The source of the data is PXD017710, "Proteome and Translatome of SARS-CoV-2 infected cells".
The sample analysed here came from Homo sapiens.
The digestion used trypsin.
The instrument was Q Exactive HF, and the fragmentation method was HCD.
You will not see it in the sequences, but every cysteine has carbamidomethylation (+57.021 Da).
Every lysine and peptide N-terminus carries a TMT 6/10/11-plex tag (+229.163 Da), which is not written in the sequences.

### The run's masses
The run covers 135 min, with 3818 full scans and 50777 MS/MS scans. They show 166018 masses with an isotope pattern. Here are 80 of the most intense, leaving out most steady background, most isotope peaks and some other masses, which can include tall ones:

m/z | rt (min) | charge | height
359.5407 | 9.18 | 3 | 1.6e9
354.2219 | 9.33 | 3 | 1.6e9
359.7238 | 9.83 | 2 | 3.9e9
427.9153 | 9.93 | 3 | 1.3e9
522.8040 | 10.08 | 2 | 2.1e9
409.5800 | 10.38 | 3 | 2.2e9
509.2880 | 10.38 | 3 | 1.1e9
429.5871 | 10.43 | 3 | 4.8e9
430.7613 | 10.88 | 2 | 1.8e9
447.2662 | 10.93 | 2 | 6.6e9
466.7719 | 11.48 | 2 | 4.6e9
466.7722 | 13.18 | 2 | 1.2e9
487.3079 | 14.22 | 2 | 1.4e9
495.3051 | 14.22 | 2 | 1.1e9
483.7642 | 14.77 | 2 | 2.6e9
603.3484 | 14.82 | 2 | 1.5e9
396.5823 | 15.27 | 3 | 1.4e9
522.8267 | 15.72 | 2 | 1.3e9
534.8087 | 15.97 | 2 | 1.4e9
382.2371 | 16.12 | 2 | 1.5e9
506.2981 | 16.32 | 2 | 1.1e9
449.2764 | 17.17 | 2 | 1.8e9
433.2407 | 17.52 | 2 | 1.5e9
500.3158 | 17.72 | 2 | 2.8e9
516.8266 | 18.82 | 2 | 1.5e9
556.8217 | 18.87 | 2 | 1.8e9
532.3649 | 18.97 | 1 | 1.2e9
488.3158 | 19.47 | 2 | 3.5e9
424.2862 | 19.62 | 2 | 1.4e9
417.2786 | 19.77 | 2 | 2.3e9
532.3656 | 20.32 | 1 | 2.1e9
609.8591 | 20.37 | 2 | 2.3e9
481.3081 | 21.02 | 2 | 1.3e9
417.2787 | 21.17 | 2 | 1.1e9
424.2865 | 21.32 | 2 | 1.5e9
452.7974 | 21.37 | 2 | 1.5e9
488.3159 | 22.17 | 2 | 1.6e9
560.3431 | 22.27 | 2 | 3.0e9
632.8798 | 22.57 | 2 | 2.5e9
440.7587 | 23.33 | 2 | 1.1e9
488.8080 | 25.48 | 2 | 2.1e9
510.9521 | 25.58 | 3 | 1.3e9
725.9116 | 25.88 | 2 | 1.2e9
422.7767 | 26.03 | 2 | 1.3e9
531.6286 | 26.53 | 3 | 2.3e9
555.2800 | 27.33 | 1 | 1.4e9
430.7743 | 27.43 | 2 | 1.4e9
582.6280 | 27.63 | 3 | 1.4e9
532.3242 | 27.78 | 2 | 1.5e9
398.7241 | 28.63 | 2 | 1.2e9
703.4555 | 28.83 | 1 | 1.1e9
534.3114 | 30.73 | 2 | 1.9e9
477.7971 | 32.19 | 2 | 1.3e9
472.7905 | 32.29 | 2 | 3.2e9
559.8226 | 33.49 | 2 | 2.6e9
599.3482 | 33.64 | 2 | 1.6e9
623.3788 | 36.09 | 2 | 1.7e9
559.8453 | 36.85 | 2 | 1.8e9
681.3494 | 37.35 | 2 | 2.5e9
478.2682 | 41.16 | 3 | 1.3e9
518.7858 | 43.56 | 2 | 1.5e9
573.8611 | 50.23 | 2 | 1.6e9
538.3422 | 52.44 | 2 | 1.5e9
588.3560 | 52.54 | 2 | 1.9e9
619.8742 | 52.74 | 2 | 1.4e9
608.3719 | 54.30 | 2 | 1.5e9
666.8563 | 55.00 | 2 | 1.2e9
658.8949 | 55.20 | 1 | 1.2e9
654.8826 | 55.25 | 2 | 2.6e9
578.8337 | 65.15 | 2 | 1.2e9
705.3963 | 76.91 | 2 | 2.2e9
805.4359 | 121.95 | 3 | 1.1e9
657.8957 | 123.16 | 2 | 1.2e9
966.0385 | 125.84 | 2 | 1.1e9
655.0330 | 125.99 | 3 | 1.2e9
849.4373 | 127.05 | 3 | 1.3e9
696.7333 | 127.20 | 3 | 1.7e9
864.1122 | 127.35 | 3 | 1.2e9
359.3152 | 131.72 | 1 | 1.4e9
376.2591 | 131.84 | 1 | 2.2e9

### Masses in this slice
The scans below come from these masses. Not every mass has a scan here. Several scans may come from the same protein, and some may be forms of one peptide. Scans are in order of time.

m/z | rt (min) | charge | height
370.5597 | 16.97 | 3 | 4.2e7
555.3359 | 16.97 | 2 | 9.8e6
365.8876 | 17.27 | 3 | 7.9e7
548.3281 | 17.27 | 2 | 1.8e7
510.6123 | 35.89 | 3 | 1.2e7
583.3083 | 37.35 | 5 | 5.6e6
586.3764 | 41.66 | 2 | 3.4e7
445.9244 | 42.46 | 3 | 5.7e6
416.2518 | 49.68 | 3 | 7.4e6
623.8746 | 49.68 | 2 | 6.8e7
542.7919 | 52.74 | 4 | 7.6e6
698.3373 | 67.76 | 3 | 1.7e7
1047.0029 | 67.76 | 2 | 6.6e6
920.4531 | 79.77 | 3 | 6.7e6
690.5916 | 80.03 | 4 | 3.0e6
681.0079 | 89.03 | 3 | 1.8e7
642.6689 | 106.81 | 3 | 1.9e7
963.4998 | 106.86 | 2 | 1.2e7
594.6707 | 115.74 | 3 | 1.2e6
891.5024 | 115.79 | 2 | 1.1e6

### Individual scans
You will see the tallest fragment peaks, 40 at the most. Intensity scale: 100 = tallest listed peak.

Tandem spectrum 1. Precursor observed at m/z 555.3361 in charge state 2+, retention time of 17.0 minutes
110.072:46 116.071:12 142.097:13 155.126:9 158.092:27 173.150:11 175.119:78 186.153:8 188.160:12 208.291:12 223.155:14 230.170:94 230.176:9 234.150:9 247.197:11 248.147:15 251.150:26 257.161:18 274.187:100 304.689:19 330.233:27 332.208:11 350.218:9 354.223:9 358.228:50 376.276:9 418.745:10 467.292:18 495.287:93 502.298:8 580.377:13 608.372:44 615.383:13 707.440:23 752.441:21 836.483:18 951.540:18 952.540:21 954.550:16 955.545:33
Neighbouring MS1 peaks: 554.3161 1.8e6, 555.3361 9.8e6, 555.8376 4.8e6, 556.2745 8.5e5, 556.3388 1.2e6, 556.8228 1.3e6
Shortlist:
1) QHLVEVR: 0.99
Source protein: Cytoplasmic dynein 1 heavy chain 1 (DYNC1H1, Q14204)
Annotation:
y1+: 175.119
y2+: 274.187
y4+: 502.298
y5+: 615.383
y6+: 752.441
b1+: 358.228
b2+: 495.287
b3+: 608.372
b4+: 707.440
b4++: 354.223
b5+: 836.483
b5++: 418.745
y1-NH3+: 158.092
y2-NH3+: 257.161
a1+: 330.233
a2+: 467.292
a3+: 580.377
internal-HL-CO: 223.155
internal-HL: 251.150
internal-HLV: 350.218
immonium H: 110.072
intact tag: 230.170

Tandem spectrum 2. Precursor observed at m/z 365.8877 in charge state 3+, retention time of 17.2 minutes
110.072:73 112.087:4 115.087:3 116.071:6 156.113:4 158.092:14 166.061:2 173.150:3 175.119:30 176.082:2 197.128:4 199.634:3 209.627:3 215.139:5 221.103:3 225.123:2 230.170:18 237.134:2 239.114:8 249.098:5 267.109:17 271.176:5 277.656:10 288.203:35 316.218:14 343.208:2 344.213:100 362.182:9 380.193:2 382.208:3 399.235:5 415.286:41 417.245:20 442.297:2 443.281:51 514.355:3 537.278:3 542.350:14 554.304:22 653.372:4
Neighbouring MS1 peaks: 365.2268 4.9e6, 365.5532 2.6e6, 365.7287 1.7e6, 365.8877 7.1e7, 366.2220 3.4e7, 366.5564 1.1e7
Shortlist:
1) NVVHELR: 0.99
Source protein: Cytoplasmic dynein 1 heavy chain 1 (DYNC1H1, Q14204)
Annotation:
y1+: 175.119
y2+: 288.203
y3+: 417.245
y4+: 554.304
y4++: 277.656
y5+: 653.372
b1+: 344.213
b2+: 443.281
b3+: 542.350
y1-NH3+: 158.092
y2-NH3+: 271.176
y3-H2O+: 399.235
y4-NH3+: 537.278
a1+: 316.218
a2+: 415.286
a3+: 514.355
internal-VH: 237.134
internal-HE-CO: 239.114
internal-HE-H2O: 249.098
internal-HE: 267.109
internal-HEL-H2O: 362.182
internal-HEL: 380.193
immonium H: 110.072
immonium R-NH3: 112.087
intact tag: 230.170

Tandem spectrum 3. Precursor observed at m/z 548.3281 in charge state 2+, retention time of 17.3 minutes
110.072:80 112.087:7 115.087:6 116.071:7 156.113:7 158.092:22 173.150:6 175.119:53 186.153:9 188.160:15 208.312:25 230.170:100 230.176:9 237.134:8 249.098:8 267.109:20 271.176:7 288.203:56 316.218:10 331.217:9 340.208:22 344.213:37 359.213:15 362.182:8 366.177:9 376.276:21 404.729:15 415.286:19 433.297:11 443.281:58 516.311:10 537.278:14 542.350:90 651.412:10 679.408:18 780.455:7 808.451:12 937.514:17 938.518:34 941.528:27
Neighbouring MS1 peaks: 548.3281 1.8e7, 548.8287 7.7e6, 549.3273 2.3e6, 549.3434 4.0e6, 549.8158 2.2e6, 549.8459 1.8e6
The same neutral mass as scan 2, at another charge and at about the same time. The peaks in common include that scan's b1+, b2+, b3+, y1+ and y2+.
Shortlist:
1) NVVHELR: 0.99
Source protein: Cytoplasmic dynein 1 heavy chain 1 (DYNC1H1, Q14204)
Annotation:
y1+: 175.119
y2+: 288.203
b1+: 344.213
b2+: 443.281
b3+: 542.350
b4+: 679.408
b4++: 340.208
b5+: 808.451
b5++: 404.729
y1-NH3+: 158.092
y2-NH3+: 271.176
y4-NH3+: 537.278
a1+: 316.218
a2+: 415.286
a4+: 651.412
a5+: 780.455
internal-VH: 237.134
internal-HE-H2O: 249.098
internal-HE: 267.109
internal-VHE: 366.177
immonium H: 110.072
immonium R-NH3: 112.087
intact tag: 230.170

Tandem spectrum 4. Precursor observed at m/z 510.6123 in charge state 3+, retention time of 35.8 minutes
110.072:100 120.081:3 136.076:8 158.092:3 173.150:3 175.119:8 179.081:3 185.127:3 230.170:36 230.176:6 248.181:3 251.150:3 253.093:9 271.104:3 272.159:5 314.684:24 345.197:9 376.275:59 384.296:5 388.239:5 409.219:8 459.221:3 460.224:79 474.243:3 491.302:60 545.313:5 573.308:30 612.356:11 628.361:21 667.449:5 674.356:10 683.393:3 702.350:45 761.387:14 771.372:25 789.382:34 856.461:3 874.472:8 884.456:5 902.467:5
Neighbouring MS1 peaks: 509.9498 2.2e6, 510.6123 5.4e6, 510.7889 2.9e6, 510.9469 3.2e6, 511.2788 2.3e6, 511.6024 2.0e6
Shortlist:
1) DDIESLHDK: 0.99
Source protein: Cytoplasmic dynein 1 heavy chain 1 (DYNC1H1, Q14204)
Annotation:
y1+: 376.275
y2+: 491.302
y3+: 628.361
y3++: 314.684
b1+: 345.197
b2+: 460.224
b3+: 573.308
b4+: 702.350
b5+: 789.382
b6+: 902.467
b5-H2O+: 771.372
b6-H2O+: 884.456
a3+: 545.313
a4+: 674.356
a5+: 761.387
a6+: 874.472
internal-LH: 251.150
internal-HD: 253.093
immonium H: 110.072
intact tag: 230.170

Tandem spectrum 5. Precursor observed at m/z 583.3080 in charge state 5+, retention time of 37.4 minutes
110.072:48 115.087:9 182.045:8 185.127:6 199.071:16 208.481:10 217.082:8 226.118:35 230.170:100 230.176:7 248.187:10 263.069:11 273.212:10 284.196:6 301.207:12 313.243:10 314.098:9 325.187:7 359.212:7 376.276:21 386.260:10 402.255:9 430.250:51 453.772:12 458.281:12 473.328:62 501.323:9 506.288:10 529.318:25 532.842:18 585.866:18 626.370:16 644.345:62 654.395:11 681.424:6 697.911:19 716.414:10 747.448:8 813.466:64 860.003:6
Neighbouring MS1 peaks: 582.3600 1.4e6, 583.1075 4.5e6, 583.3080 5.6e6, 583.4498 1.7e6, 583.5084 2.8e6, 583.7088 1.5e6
Shortlist:
1) AEVDM[+15.9949]DTDAPQVSHKPGGEPK picked at isotope +1: 0.99
Source protein: Cytoplasmic dynein 1 heavy chain 1 (DYNC1H1, Q14204)
Annotation:
y1+: 376.276
y2+: 473.328
y5+: 716.414
y6+: 813.466
y7++: 585.866
y8++: 654.395
y9++: 697.911
y10++: 747.448
y12++: 860.003
b1+: 301.207
b2+: 430.250
b3+: 529.318
b4+: 644.345
a1+: 273.212
a2+: 402.255
a3+: 501.323
internal-DT-H2O: 199.071
internal-DT: 217.082
internal-PQ: 226.118
internal-DM[+15.9949]: 263.069
internal-PQV: 325.187
internal-VSHK: 681.424
immonium H: 110.072
intact tag: 230.170

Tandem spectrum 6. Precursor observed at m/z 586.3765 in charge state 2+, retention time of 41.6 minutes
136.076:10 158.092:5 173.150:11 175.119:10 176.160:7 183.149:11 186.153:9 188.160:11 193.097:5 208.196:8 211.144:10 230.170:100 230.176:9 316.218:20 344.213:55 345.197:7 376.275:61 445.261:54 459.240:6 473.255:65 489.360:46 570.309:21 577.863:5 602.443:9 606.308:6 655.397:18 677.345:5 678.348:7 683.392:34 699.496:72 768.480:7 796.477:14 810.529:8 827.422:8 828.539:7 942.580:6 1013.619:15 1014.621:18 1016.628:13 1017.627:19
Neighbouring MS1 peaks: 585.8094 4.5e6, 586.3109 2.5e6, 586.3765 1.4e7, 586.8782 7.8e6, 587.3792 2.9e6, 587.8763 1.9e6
Shortlist:
1) GGEPLLK: 0.99
Source protein: Neprilysin (MME, P08473)
Annotation:
y1+: 376.275
y2+: 489.360
y3+: 602.443
y4+: 699.496
y5+: 828.539
b2+: 344.213
b3+: 473.255
b4+: 570.309
b5+: 683.392
b6+: 796.477
y5-H2O+: 810.529
a2+: 316.218
a3+: 445.261
a5+: 655.397
a6+: 768.480
precursor-NH3++: 577.863
internal-PL-CO: 183.149
internal-PL: 211.144
intact tag: 230.170

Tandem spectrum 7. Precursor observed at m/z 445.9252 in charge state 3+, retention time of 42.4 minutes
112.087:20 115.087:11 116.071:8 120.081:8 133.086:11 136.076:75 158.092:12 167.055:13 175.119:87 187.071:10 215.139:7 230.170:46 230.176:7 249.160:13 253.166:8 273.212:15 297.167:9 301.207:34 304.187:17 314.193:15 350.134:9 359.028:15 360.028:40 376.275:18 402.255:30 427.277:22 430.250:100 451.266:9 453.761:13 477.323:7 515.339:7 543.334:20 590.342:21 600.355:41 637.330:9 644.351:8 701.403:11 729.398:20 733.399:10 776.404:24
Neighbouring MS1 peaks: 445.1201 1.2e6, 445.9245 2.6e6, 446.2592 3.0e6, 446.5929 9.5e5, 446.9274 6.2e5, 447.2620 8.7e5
Shortlist:
1) AELGEYIRR: 0.99
Source protein: Cytoplasmic dynein 1 heavy chain 1 (DYNC1H1, Q14204)
Annotation:
y1+: 175.119
y4++: 304.187
y7++: 453.761
b1+: 301.207
b2+: 430.250
b3+: 543.334
b4+: 600.355
b5+: 729.398
y1-NH3+: 158.092
y2-NH3+: 314.193
y3-NH3+: 427.277
y4-NH3+: 590.342
y6-NH3+: 776.404
a1+: 273.212
a2+: 402.255
a3+: 515.339
a5+: 701.403
internal-GE: 187.071
internal-GEY: 350.134
immonium R-NH3: 112.087
immonium Y: 136.076
intact tag: 230.170

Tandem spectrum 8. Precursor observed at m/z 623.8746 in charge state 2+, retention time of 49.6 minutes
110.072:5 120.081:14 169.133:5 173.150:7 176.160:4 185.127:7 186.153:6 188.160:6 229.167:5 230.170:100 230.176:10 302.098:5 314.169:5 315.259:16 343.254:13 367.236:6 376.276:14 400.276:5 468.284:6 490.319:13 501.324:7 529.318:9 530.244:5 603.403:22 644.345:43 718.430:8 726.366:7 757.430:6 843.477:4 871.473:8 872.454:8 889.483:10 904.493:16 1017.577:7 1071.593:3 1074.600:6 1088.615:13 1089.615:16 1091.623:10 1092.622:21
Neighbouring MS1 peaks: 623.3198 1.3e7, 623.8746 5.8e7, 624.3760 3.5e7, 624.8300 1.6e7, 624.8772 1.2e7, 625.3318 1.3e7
Shortlist:
1) LGEDLNK: 0.99
Source protein: Cytoplasmic dynein 1 heavy chain 1 (DYNC1H1, Q14204)
Annotation:
y1+: 376.276
y2+: 490.319
y3+: 603.403
y4+: 718.430
y6+: 904.493
b1+: 343.254
b2+: 400.276
b3+: 529.318
b4+: 644.345
b5+: 757.430
b6+: 871.473
a1+: 315.259
a3+: 501.324
a6+: 843.477
internal-GED: 302.098
intact tag: 230.170

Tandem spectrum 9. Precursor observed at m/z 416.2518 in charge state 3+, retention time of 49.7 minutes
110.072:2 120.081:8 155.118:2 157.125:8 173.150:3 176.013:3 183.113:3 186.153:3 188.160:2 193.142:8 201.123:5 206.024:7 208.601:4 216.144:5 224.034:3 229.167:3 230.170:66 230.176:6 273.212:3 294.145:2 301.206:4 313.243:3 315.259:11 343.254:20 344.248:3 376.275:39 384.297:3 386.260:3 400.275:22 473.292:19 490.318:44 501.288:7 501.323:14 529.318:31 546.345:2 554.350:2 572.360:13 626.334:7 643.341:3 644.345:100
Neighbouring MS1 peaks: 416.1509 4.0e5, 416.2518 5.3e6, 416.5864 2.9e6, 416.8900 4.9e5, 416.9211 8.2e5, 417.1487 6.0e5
The same neutral mass as scan 8, in a different charge state and at about the same time. The peaks in common include that scan's b1+, b2+, b3+, b4+, y1+ and y2+.
Shortlist:
1) LGEDLNK: 0.99
Source protein: Cytoplasmic dynein 1 heavy chain 1 (DYNC1H1, Q14204)
Annotation:
y1+: 376.275
y2+: 490.318
b1+: 343.254
b2+: 400.275
b3+: 529.318
b4+: 644.345
y2-NH3+: 473.292
b4-H2O+: 626.334
a1+: 315.259
a3+: 501.323
intact tag: 230.170

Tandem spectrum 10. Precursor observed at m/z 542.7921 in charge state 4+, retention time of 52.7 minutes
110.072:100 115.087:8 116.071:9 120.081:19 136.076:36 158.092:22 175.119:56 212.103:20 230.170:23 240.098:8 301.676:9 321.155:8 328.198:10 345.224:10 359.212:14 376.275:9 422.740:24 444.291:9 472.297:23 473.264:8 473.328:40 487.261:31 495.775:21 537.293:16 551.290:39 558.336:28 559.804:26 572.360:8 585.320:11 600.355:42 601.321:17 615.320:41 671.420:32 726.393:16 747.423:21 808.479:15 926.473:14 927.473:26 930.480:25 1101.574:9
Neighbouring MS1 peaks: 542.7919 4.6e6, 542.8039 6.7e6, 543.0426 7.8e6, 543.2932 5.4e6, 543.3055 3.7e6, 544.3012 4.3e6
Shortlist:
1) RSELEEQQMHLNVGLR: 0.99
Source protein: Cytoplasmic dynein 1 heavy chain 1 (DYNC1H1, Q14204)
Annotation:
y1+: 175.119
y3+: 345.224
y4+: 444.291
y5+: 558.336
y6+: 671.420
y7+: 808.479
b3++: 301.676
b5++: 422.740
b6++: 487.261
b7+: 1101.574
b7++: 551.290
b8++: 615.320
y1-NH3+: 158.092
y3-NH3+: 328.198
b3-NH3+: 585.320
immonium H: 110.072
intact tag: 230.170

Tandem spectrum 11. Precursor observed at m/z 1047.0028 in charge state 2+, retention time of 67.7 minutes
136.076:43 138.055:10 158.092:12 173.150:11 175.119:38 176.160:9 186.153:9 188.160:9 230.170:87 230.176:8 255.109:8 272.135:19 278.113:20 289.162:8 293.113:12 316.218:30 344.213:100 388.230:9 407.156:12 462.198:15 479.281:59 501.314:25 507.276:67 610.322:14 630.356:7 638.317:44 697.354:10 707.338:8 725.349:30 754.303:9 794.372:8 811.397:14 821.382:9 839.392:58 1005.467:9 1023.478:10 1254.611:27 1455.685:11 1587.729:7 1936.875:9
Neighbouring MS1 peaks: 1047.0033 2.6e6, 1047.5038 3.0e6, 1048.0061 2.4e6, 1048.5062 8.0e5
Shortlist:
1) NYMSNPSYNYEIVNR: 0.99
Source protein: Cytoplasmic dynein 1 heavy chain 1 (DYNC1H1, Q14204)
Annotation:
y1+: 175.119
y2+: 289.162
y3+: 388.230
y4+: 501.314
y5+: 630.356
y10+: 1254.611
y12+: 1455.685
b1+: 344.213
b2+: 507.276
b3+: 638.317
b4+: 725.349
b5+: 839.392
b7+: 1023.478
y1-NH3+: 158.092
y2-NH3+: 272.135
b4-H2O+: 707.338
b5-H2O+: 821.382
b7-H2O+: 1005.467
a1+: 316.218
a2+: 479.281
a3+: 610.322
a4+: 697.354
a5+: 811.397
internal-YN: 278.113
internal-YE: 293.113
internal-NYE: 407.156
internal-NPSY: 462.198
internal-PSYNYE: 754.303
immonium Y: 136.076
intact tag: 230.170

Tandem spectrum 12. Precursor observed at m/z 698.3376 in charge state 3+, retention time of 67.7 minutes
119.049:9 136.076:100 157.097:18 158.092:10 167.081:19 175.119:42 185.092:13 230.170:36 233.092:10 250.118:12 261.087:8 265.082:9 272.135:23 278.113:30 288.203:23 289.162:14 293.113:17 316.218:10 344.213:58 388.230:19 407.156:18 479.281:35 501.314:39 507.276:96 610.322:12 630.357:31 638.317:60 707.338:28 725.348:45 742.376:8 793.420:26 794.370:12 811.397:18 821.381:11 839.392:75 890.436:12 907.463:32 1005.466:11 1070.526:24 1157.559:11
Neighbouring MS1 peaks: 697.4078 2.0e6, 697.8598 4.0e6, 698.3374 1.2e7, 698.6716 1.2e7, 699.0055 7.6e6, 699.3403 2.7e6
The same neutral mass as scan 11, at another charge and at about the same time. Recurring here: that scan's b3+, b4+, b5+, y1+, y2+, y3+, y4+ and y5+.
Shortlist:
1) NYMSNPSYNYEIVNR: 0.99
Source protein: Cytoplasmic dynein 1 heavy chain 1 (DYNC1H1, Q14204)
Annotation:
y1+: 175.119
y2+: 289.162
y3+: 388.230
y4+: 501.314
y5+: 630.357
y6+: 793.420
y7+: 907.463
y8+: 1070.526
y9+: 1157.559
b1+: 344.213
b2+: 507.276
b3+: 638.317
b4+: 725.348
b5+: 839.392
y1-NH3+: 158.092
y2-NH3+: 272.135
y7-NH3+: 890.436
b4-H2O+: 707.338
b5-H2O+: 821.381
b7-H2O+: 1005.466
a1+: 316.218
a2+: 479.281
a3+: 610.322
a5+: 811.397
internal-PS-CO: 157.097
internal-PS-H2O: 167.081
internal-PS: 185.092
internal-YN-CO: 250.118
internal-YN: 278.113
internal-YE: 293.113
internal-NYE: 407.156
immonium Y: 136.076
intact tag: 230.170

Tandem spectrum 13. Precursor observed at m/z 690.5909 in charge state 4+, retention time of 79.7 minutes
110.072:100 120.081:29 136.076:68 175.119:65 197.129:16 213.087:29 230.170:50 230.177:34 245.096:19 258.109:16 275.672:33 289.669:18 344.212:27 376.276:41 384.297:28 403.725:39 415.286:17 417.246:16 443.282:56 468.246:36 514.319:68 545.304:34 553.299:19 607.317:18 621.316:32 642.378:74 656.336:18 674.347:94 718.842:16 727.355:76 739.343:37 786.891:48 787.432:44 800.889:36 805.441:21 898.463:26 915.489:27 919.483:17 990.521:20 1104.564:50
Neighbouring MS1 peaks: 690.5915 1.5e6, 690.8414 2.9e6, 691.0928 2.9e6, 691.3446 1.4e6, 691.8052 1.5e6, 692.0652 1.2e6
Shortlist:
1) NVAQYNANHPDFPM[+15.9949]QIEQLER: 0.99
Source protein: Cytoplasmic dynein 1 heavy chain 1 (DYNC1H1, Q14204)
Annotation:
y1+: 175.119
y3+: 417.246
y4+: 545.304
y5+: 674.347
y6+: 787.432
y7+: 915.489
b1+: 344.212
b2+: 443.282
b3+: 514.319
b4+: 642.378
b5+: 805.441
b6+: 919.483
b7+: 990.521
b8+: 1104.564
b9++: 621.316
b11++: 727.355
b12++: 800.889
y5-H2O+: 656.336
y7-NH3+: 898.463
b11-NH3++: 718.842
a2+: 415.286
internal-PD: 213.087
internal-PM[+15.9949]: 245.096
internal-EQ: 258.109
immonium H: 110.072
immonium F: 120.081
immonium Y: 136.076
intact tag: 230.170

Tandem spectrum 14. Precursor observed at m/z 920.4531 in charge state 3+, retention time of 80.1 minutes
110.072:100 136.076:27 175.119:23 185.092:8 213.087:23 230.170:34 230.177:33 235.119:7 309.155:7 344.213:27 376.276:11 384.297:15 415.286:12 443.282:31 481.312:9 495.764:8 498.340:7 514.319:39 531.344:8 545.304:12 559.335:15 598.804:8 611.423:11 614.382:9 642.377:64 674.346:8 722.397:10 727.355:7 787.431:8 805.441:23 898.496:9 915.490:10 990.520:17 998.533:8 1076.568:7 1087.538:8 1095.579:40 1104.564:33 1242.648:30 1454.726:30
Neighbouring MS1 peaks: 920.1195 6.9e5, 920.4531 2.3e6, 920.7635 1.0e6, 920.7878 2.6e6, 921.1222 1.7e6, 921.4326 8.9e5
Same neutral mass as scan 13, in a different charge state and at about the same time. Recurring here: scan 13's b7+, b8+, b11++, y1+, y4+, y5+, y6+ and y7+.
Shortlist:
1) NVAQYNANHPDFPM[+15.9949]QIEQLER: 0.99
Source protein: Cytoplasmic dynein 1 heavy chain 1 (DYNC1H1, Q14204)
Annotation:
y1+: 175.119
y4+: 545.304
y5+: 674.346
y6+: 787.431
y7+: 915.490
b1+: 344.213
b2+: 443.282
b3+: 514.319
b4+: 642.377
b5+: 805.441
b7+: 990.520
b8+: 1104.564
b11++: 727.355
y8-CH4SO+: 998.533
y9-CH4SO+: 1095.579
y10-CH4SO+: 1242.648
y12-CH4SO+: 1454.726
b8-NH3+: 1087.538
a2+: 415.286
a4+: 614.382
a8+: 1076.568
internal-PD-CO: 185.092
internal-PD: 213.087
internal-HP: 235.119
immonium H: 110.072
immonium Y: 136.076
intact tag: 230.170

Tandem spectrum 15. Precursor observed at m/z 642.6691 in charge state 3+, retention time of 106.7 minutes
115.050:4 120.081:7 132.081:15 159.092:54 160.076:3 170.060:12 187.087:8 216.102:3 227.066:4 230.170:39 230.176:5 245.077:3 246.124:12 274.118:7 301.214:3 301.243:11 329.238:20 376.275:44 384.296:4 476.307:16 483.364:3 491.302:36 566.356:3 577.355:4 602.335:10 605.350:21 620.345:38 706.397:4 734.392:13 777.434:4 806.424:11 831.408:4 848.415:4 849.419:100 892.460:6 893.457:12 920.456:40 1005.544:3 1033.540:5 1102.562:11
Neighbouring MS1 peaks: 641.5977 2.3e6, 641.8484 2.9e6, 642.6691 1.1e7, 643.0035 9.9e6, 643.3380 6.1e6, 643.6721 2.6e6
Shortlist:
1) VFEEDALSWEDK: 0.99
Source protein: Cytoplasmic dynein 1 heavy chain 1 (DYNC1H1, Q14204)
Annotation:
y1+: 376.275
y2+: 491.302
y3+: 620.345
y4+: 806.424
y5+: 893.457
b1+: 329.238
b2+: 476.307
b3+: 605.350
b4+: 734.392
b5+: 849.419
b6+: 920.456
b7+: 1033.540
y3-H2O+: 602.335
b5-H2O+: 831.408
b8-H2O+: 1102.562
a1+: 301.243
a3+: 577.355
a4+: 706.397
a6+: 892.460
a7+: 1005.544
internal-ED-H2O: 227.066
internal-ED: 245.077
internal-SW-CO: 246.124
internal-SW: 274.118
immonium F: 120.081
immonium W: 159.092
intact tag: 230.170

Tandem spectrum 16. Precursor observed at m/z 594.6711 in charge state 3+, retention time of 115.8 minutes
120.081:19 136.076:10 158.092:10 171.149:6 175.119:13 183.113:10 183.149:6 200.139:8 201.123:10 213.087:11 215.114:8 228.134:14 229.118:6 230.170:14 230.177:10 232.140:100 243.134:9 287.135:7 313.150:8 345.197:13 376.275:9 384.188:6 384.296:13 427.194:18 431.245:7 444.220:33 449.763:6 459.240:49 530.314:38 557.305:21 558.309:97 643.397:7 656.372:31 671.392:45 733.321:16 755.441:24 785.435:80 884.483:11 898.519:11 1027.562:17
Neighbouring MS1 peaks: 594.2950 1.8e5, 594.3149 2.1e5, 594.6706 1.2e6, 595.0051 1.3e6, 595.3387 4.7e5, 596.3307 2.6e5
Shortlist:
1) DNVLNLEVVLPDGR: 0.99
Source protein: Probable D-lactate dehydrogenase, mitochondrial (LDHD, Q86WU2)
Annotation:
y1+: 175.119
y2+: 232.140
y4+: 444.220
y5+: 557.305
y6+: 656.372
y7+: 755.441
y8+: 884.483
b1+: 345.197
b2+: 459.240
b3+: 558.309
b4+: 671.392
b5+: 785.435
b6+: 898.519
b7+: 1027.562
y1-NH3+: 158.092
y2-NH3+: 215.114
y4-NH3+: 427.194
a2+: 431.245
a3+: 530.314
a4+: 643.397
internal-LN-CO: 200.139
internal-EV-CO: 201.123
internal-PD: 213.087
internal-LN: 228.134
internal-EV: 229.118
internal-LE: 243.134
intact tag: 230.170

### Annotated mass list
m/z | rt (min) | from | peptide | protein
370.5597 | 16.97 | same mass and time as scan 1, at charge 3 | QHLVEVR | DYNC1H1
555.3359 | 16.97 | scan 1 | QHLVEVR | DYNC1H1
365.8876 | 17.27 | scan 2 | NVVHELR | DYNC1H1
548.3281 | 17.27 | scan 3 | NVVHELR | DYNC1H1
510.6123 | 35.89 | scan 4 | DDIESLHDK | DYNC1H1
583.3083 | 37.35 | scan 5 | AEVDM[+15.9949]DTDAPQVSHKPGGEPK picked at isotope +1 | DYNC1H1
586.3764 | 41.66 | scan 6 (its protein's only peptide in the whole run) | GGEPLLK | MME (rests on one peptide)
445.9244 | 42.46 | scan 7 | AELGEYIRR | DYNC1H1
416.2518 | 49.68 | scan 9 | LGEDLNK | DYNC1H1
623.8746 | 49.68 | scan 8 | LGEDLNK | DYNC1H1
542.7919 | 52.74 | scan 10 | RSELEEQQMHLNVGLR | DYNC1H1
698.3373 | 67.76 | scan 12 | NYMSNPSYNYEIVNR | DYNC1H1
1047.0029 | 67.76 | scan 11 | NYMSNPSYNYEIVNR | DYNC1H1
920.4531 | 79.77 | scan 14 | NVAQYNANHPDFPM[+15.9949]QIEQLER | DYNC1H1
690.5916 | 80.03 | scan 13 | NVAQYNANHPDFPM[+15.9949]QIEQLER | DYNC1H1
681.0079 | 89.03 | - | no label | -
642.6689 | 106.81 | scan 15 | VFEEDALSWEDK | DYNC1H1
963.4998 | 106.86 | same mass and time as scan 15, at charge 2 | VFEEDALSWEDK | DYNC1H1
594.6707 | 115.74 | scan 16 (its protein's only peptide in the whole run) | DNVLNLEVVLPDGR | LDHD (rests on one peptide)
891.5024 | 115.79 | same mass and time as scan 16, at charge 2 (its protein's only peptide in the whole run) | DNVLNLEVVLPDGR | LDHD (rests on one peptide)

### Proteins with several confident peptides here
- Scans 1, 2, 3, 4, 5, 7, 8, 9, 10, 11, 12, 13, 14 and 15: 10 peptides of Cytoplasmic dynein 1 heavy chain 1 (DYNC1H1, Q14204). These scans cover residues 614-622, 934-954, 957-963, 1072-1078, 1515-1526, 2468-2488, 2512-2520, 3191-3206, 3302-3308 and 3370-3384 of its 4646 residues.